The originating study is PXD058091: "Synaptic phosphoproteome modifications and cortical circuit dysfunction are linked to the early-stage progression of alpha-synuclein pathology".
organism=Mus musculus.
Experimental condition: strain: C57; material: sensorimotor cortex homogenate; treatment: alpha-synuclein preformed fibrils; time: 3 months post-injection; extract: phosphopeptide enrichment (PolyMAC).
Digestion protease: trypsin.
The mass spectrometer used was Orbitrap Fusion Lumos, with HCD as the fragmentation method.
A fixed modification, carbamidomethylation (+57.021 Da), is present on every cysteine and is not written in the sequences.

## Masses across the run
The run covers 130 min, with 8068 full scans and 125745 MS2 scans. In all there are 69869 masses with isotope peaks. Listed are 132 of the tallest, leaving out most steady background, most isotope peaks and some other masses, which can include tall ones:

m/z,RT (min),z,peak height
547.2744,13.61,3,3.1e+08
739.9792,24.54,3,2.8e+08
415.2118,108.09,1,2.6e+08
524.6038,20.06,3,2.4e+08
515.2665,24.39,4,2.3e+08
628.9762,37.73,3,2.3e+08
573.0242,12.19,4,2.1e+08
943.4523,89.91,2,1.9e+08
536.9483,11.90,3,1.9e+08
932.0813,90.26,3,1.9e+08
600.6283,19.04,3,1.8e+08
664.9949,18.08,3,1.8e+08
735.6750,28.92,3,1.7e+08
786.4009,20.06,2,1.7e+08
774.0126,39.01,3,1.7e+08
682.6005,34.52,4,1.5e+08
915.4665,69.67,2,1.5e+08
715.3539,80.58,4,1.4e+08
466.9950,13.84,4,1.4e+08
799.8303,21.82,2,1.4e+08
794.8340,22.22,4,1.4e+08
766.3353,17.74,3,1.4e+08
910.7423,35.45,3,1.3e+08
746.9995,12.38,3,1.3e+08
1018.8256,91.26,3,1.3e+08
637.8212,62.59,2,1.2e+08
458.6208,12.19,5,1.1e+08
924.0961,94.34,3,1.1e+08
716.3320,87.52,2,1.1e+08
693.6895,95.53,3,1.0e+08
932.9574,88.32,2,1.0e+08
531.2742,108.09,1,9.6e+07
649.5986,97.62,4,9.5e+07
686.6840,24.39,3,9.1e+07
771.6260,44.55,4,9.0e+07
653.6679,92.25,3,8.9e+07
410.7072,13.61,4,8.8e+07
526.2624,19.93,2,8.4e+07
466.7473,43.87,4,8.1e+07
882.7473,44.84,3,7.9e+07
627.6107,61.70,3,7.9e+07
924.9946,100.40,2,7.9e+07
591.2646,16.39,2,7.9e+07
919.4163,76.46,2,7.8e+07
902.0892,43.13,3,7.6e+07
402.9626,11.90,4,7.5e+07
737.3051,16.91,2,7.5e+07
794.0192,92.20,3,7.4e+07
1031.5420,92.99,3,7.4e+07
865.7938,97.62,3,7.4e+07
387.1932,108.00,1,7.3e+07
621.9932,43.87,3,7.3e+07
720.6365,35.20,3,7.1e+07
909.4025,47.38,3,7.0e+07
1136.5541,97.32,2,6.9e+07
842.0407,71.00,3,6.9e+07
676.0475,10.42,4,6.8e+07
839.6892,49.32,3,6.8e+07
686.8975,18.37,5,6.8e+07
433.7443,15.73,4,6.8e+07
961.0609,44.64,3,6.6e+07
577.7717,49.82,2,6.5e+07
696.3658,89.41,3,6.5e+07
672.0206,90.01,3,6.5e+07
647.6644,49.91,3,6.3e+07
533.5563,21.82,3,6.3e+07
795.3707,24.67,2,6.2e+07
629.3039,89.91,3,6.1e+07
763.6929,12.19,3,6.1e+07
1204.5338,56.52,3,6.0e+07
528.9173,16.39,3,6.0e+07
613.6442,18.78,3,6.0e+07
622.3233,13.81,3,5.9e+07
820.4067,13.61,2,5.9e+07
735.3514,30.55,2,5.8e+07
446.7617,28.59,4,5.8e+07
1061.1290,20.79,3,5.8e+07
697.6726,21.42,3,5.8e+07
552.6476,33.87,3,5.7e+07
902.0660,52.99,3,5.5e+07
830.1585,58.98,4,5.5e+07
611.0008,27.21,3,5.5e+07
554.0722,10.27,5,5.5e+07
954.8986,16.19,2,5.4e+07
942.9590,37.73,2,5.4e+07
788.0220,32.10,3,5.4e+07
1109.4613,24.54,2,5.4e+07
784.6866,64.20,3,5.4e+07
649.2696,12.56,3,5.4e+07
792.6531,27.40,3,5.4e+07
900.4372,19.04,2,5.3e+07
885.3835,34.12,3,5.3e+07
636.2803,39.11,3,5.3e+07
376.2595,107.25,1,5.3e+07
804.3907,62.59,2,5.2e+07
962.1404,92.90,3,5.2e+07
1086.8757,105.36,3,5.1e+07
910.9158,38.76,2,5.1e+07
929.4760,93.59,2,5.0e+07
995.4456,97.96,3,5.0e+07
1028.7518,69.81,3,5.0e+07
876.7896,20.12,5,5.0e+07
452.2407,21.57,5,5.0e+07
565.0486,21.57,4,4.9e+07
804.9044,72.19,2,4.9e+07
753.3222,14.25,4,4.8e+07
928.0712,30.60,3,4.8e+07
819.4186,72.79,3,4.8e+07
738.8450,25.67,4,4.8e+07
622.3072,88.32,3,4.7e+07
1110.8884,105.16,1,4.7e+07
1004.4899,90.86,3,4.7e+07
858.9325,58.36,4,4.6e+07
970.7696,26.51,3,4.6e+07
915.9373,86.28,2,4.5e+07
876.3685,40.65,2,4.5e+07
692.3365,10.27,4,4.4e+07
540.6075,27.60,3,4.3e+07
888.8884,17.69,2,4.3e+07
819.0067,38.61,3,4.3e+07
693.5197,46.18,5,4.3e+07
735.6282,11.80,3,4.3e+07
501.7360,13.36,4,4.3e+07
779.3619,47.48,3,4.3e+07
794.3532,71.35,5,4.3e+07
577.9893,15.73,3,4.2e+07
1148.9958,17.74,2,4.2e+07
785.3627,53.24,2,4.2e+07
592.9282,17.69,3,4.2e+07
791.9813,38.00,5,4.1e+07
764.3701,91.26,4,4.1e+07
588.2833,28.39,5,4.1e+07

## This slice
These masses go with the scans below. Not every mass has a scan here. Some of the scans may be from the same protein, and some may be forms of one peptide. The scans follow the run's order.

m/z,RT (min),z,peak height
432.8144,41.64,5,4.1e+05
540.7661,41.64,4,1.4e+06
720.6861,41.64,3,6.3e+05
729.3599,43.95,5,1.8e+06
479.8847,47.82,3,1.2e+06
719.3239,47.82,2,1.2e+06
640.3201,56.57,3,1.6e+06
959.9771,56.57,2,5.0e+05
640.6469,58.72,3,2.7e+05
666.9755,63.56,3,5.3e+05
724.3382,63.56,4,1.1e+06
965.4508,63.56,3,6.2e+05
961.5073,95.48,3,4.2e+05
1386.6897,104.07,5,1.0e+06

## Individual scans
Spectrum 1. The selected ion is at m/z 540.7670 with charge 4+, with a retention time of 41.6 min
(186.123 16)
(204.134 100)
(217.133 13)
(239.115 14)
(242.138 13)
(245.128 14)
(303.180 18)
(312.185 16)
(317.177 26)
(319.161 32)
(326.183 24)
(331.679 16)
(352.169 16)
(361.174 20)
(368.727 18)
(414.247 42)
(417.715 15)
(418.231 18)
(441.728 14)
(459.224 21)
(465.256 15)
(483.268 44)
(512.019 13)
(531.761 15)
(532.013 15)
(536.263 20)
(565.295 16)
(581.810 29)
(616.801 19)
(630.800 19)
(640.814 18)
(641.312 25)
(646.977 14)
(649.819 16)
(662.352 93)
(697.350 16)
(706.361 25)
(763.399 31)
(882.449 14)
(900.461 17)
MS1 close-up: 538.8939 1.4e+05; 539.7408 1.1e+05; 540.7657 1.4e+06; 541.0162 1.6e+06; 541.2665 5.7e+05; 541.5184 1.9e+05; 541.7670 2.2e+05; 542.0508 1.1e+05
Fragment annotation:
204.13  y2 +GK
319.16  y3 +D
418.23  y4 +V
565.30  y5 +F
662.35  y6 +P
331.68  y6(2+)
763.40  y7 +T
900.46  y8 +H
649.82  y11(2+) +NFH
706.36  y12(2+) +I
414.25  b3 +ERK
630.80  b10(2+)
186.12  y2-H2O
882.45  y8-H2O
441.73  y8-H2O(2+)
640.81  y11-H2O(2+)
697.35  y12-H2O(2+)
483.27  b4-H3PO4
242.14  b4-H3PO4(2+)
326.18  b6-H3PO4(2+)
581.81  b10-H3PO4(2+)
536.26  prec-H2O(4+)
217.13  int. PF-CO
239.12  int. HT
245.13  int. PF
459.22  int. PFVD
641.31  y11-H2O(2+) M+1
Sequence: ERKS(ph)PAINFHHTPFVDGK (confidence 99%)
Protein: Janus kinase and microtubule-interacting protein 3 (Jakmip3, Q5DTN8)

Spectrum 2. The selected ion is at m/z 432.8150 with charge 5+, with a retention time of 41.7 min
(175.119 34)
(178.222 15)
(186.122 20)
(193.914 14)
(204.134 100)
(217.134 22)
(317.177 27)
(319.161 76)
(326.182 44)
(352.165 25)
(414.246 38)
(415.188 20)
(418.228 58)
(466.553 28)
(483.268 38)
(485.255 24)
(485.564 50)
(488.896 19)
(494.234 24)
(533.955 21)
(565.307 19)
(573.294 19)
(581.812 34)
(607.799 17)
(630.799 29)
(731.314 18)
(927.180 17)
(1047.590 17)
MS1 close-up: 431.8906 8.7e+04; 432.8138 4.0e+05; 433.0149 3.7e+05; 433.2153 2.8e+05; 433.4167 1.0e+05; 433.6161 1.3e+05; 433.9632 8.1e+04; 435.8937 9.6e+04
Same neutral mass as scan 1, at another charge and at about the same time. Shared peaks include that scan's b3, b10(2+), y2, y3 and y4.
Fragment annotation:
204.13  y2 +GK
319.16  y3 +D
418.23  y4 +V
414.25  b3 +ERK
630.80  b10(2+)
466.55  b11(3+) +H
186.12  y2-H2O
483.27  b4-H3PO4
326.18  b6-H3PO4(2+)
581.81  b10-H3PO4(2+)
Sequence: ERKS(ph)PAINFHHTPFVDGK (confidence 98%)
Protein: Janus kinase and microtubule-interacting protein 3 (Jakmip3, Q5DTN8)

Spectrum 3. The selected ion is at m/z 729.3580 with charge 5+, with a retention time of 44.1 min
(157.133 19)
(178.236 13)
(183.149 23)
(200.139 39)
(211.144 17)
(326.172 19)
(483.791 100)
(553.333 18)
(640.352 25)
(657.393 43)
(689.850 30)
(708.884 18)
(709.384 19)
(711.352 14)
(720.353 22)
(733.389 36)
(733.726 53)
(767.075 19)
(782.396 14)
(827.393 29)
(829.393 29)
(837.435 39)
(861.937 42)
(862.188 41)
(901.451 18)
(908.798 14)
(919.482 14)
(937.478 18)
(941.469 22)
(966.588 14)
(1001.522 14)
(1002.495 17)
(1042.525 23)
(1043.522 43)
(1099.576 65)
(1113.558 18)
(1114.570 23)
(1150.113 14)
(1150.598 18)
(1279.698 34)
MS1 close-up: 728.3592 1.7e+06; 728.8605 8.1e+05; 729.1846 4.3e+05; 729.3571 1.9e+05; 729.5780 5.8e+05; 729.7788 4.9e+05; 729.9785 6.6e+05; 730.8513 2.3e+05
Fragment annotation: no assignments
Sequence: unknown

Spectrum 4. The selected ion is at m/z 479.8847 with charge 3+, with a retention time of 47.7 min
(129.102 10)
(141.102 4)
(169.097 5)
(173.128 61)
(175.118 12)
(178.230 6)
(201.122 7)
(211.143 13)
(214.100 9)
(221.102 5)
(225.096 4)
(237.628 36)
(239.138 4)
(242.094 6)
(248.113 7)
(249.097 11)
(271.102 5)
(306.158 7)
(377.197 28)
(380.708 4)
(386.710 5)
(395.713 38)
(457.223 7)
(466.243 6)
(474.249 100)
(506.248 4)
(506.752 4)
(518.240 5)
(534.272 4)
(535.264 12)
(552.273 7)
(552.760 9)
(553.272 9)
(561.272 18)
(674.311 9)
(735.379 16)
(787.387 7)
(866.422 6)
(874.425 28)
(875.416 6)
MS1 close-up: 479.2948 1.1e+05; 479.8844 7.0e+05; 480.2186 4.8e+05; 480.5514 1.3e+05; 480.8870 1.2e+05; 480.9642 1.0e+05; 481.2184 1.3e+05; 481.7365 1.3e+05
Fragment annotation:
175.12  y1 +R
306.16  y2 +M
377.20  y3 +A
474.25  y4 +P
237.63  y4(2+)
201.12  b2 +SI
466.24  b4 +QH
553.27  b5 +S
457.22  y4-NH3
674.31  y6-H3PO4
787.39  y7-H3PO4
874.43  y8-H3PO4
506.25  y9-H3PO4(2+)
535.26  b5-H2O
735.38  b7-H3PO4
866.42  b8-H3PO4
173.13  a2
141.10  int. PA-CO
169.10  int. PA
225.10  int. HS
506.75  y9-H3PO4(2+) M+1
Sequence: SIQHSIS(ph)MPAMR (confidence 98%)
Protein: Isoform 3 of Tumor protein D52 (Tpd52, Q62393-3) (or a close relative)

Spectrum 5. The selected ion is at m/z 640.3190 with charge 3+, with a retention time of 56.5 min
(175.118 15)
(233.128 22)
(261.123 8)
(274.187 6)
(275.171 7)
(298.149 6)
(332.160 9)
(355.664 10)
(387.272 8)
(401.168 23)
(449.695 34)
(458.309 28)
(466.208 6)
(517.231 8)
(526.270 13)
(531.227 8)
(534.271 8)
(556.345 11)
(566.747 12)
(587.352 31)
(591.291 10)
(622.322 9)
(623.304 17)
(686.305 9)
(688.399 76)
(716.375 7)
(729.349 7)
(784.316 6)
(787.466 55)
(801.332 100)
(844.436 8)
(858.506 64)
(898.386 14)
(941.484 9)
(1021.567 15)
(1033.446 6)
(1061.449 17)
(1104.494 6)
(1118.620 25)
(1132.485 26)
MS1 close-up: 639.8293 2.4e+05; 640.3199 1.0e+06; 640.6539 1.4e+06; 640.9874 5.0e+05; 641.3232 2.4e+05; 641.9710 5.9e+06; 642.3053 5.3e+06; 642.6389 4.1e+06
Fragment annotation:
175.12  y1 +R
274.19  y2 +V
387.27  y3 +I
458.31  y4 +A
587.35  y5 +E
688.40  y6 +T
787.47  y7 +V
858.51  y8 +A
1021.57  y9 +Y
1118.62  y10 +P
526.27  b5
686.31  b6 +C
801.33  b7 +D
401.17  b7(2+)
898.39  b8 +P
449.70  b8(2+)
1061.45  b9 +Y
531.23  b9(2+)
1132.49  b10 +A
566.75  b10(2+)
1033.45  a9
1104.49  a10
233.13  int. PY-CO
261.12  int. PY
332.16  int. PYA
Sequence: RPSANCDPYAVTEAIVR (confidence 99%)
Protein: Glutamine synthetase (Glul, P15105)

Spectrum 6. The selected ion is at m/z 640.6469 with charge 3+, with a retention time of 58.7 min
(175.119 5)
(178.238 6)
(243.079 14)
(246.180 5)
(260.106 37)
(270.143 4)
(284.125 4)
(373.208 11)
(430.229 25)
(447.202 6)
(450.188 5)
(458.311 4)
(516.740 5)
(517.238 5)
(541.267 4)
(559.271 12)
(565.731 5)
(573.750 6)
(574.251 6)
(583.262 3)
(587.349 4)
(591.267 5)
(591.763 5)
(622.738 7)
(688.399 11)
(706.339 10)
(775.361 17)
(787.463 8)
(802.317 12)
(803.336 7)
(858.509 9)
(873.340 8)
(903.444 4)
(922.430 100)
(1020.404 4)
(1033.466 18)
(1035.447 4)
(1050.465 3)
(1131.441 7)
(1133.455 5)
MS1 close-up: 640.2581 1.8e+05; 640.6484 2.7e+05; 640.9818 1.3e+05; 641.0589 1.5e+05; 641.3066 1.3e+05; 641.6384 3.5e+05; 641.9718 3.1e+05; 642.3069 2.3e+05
Relative to scan 5, the neutral mass is about 0.98 Da heavier. The peaks in common include that scan's y1, y4, y5, y6, y7 and y8. Shifted by that mass, divided by the ion's charge: that scan's b7 to 802.32, b8(2+) to 450.19, b10 to 1133.46.
Fragment annotation:
175.12  y1 +R
458.31  y4 +AIV
587.35  y5 +E
688.40  y6 +T
787.46  y7 +V
858.51  y8 +A
802.32  b7
450.19  b8(2+) +P
1133.46  b10 +YA
Sequence: RPSAN(deam)CDPYAVTEAIVR (confidence 90%)
Protein: Glutamine synthetase (Glul, P15105)

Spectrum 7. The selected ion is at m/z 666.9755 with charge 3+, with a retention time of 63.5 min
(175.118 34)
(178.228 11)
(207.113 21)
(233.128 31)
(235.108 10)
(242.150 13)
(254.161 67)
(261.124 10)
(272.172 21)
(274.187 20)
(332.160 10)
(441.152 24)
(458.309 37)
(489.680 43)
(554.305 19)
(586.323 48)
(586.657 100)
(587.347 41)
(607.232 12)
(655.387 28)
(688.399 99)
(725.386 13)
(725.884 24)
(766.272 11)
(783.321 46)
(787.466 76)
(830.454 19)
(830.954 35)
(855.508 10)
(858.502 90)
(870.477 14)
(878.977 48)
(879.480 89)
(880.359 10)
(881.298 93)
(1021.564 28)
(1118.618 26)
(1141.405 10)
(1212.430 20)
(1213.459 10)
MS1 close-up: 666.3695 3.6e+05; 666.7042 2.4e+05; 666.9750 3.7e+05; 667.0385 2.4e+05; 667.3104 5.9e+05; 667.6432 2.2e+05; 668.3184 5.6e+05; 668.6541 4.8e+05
Against scan 5, this peptide measures about 79.97 Da heavier. The peaks in common include scan 5's y2, y4, y5, y6, y7, y8, y9 and y10. Moved by the same mass, divided by the ion's charge: scan 5's b6 to 766.27, b7 to 881.30, b7(2+) to 441.15, b8(2+) to 489.68, b9 to 1141.41.
Fragment annotation:
175.12  y1 +R
274.19  y2 +V
458.31  y4 +AI
587.35  y5 +E
688.40  y6 +T
787.47  y7 +V
858.50  y8 +A
1021.56  y9 +Y
1118.62  y10 +P
254.16  b2 +RP
766.27  b6
881.30  b7 +D
441.15  b7(2+)
489.68  b8(2+) +P
1141.41  b9 +Y
783.32  b7-H3PO4
207.11  int. YA-CO
233.13  int. PY-CO
235.11  int. YA
261.12  int. PY
332.16  int. PYA
Sequence: RPS(ph)ANCDPYAVTEAIVR (confidence 99%)
Protein: Glutamine synthetase (Glul, P15105)

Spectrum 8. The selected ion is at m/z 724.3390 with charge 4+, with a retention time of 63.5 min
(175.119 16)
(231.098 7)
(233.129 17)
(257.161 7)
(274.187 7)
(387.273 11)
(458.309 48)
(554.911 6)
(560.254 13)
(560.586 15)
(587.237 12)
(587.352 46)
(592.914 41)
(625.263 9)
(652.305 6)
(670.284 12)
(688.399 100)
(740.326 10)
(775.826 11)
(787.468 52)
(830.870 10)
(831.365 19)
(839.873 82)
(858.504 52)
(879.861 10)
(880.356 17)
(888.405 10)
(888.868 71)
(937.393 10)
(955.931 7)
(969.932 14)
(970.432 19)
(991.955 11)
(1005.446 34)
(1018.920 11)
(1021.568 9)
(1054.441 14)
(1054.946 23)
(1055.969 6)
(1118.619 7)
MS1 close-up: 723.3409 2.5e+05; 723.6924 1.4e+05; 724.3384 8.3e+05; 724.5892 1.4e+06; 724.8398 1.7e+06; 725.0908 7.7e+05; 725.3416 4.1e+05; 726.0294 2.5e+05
Compared with scan 7, this peptide measures about 895.42 Da heavier. Recurring here: that scan's y2, y4, y5, y6, y7, y8, y9 and y10. Shifted by that mass, divided by the ion's charge: scan 7's b7(2+) to 888.87 (b14(2+) here), b8(2+) to 937.39 (b15(2+) here).
Fragment annotation:
175.12  y1 +R
274.19  y2 +V
387.27  y3 +I
458.31  y4 +A
587.35  y5 +E
688.40  y6 +T
787.47  y7 +V
858.50  y8 +A
1021.57  y9 +Y
1118.62  y10 +P
740.33  b6
888.87  b14(2+)
592.91  b14(3+)
937.39  b15(2+) +P
625.26  b15(3+)
1018.92  b16(2+) +Y
1054.44  b17(2+) +A
257.16  y2-NH3
839.87  b14-H3PO4(2+)
879.86  b14-H2O(2+)
880.36  b14-NH3(2+)
888.41  b15-H3PO4(2+)
969.93  b16-H3PO4(2+)
1005.45  b17-H3PO4(2+)
231.10  int. TE
970.43  b16-H3PO4(2+) M+1
1054.95  b17(2+) M+1
Sequence: KGYFEDRRPS(ph)ANCDPYAVTEAIVR (confidence 90%)
Protein: Glutamine synthetase (Glul, P15105)

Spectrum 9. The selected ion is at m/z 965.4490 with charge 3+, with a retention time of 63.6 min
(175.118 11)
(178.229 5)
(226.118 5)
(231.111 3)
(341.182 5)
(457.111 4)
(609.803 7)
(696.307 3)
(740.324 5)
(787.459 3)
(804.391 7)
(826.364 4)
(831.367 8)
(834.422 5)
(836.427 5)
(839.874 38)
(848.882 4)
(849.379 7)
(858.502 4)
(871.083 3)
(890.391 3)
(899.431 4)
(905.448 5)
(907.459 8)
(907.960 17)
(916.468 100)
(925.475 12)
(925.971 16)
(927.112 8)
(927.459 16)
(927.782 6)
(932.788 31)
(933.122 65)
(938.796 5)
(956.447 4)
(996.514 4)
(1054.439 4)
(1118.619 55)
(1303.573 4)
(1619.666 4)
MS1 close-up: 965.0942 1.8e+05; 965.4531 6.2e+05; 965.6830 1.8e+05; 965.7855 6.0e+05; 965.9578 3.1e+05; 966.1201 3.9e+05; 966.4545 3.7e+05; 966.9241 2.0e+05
Same neutral mass as scan 8, at another charge and at about the same time. Shared peaks include that scan's b6, b17(2+), y1, y7, y8 and y10.
Fragment annotation:
175.12  y1 +R
787.46  y7
858.50  y8 +A
1118.62  y10 +PY
740.32  b6
1054.44  b17(2+)
609.80  b10-H3PO4(2+)
839.87  b14-H3PO4(2+)
932.79  prec-H3PO4(3+)
933.12  prec-H3PO4(3+) M+1
Sequence: KGYFEDRRPS(ph)ANCDPYAVTEAIVR (confidence 90%)
Protein: Glutamine synthetase (Glul, P15105)

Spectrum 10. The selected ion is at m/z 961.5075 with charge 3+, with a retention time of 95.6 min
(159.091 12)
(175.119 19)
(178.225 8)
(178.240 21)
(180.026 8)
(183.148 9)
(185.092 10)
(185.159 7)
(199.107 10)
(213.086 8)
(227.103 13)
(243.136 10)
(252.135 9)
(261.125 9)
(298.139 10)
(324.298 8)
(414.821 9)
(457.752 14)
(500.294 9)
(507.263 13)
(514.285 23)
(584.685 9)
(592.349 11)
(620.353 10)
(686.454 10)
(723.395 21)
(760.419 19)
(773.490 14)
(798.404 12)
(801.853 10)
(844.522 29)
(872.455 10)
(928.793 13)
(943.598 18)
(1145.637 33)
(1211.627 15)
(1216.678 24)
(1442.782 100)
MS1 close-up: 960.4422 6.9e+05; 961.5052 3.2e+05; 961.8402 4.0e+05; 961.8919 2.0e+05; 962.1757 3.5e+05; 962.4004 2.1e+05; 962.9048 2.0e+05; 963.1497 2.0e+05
Fragment annotation:
175.12  y1 +R
686.45  y6
773.49  y7 +S
844.52  y8 +A
943.60  y9 +V
1145.64  y11 +SD
1216.68  y12 +A
1442.78  y14 +PE
507.26  b5
620.35  b6 +L
760.42  b8-H3PO4
457.75  b10-H3PO4(2+)
514.29  b11-H3PO4(2+)
199.11  int. PE-CO
227.10  int. PE
298.14  int. PEA
Sequence: GLAHQLAS(ph)PGLTTLPEASDVASITLALR (confidence 85%)
Protein: Serine/threonine-protein kinase mTOR (Mtor, Q9JLN9)

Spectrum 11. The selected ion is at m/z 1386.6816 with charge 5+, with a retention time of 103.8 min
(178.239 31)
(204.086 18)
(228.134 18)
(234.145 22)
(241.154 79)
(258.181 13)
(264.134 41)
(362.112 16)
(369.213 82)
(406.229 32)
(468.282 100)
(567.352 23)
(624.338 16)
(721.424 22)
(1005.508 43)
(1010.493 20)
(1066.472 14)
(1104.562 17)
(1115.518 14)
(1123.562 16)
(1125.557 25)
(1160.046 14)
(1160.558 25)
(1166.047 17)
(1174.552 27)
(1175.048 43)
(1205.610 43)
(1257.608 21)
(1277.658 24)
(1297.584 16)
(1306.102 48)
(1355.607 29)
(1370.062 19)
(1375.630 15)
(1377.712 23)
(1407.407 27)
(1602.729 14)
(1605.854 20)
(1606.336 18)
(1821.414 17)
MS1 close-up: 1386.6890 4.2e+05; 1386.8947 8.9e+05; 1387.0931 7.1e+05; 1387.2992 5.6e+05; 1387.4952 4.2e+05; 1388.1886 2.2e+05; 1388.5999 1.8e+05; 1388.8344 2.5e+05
Fragment annotation: no assignments
Sequence: not identified

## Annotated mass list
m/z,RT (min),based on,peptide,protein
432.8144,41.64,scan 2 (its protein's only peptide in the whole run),ERKS(ph)PAINFHHTPFVDGK,Jakmip3 (rests on one peptide)
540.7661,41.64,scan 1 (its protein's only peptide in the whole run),ERKS(ph)PAINFHHTPFVDGK,Jakmip3 (rests on one peptide)
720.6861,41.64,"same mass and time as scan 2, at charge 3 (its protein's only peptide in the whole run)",ERKS(ph)PAINFHHTPFVDGK,Jakmip3 (rests on one peptide)
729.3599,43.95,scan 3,unknown,-
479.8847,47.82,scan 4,SIQHSIS(ph)MPAMR,Tpd52 (or a close relative)
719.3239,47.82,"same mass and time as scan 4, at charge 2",SIQHSIS(ph)MPAMR,Tpd52 (or a close relative)
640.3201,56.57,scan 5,RPSANCDPYAVTEAIVR,Glul
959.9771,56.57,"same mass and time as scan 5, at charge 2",RPSANCDPYAVTEAIVR,Glul
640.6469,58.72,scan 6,RPSAN(deam)CDPYAVTEAIVR,Glul
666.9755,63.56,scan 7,RPS(ph)ANCDPYAVTEAIVR,Glul
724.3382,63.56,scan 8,KGYFEDRRPS(ph)ANCDPYAVTEAIVR,Glul
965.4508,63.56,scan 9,KGYFEDRRPS(ph)ANCDPYAVTEAIVR,Glul
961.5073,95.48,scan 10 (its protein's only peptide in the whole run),GLAHQLAS(ph)PGLTTLPEASDVASITLALR,Mtor (rests on one peptide)
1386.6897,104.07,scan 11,unknown,-

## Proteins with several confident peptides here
- Scans 5, 6, 7, 8 and 9: 2 peptides of Glutamine synthetase (Glul, P15105). These scans cover residues 334-357 of its 373 residues.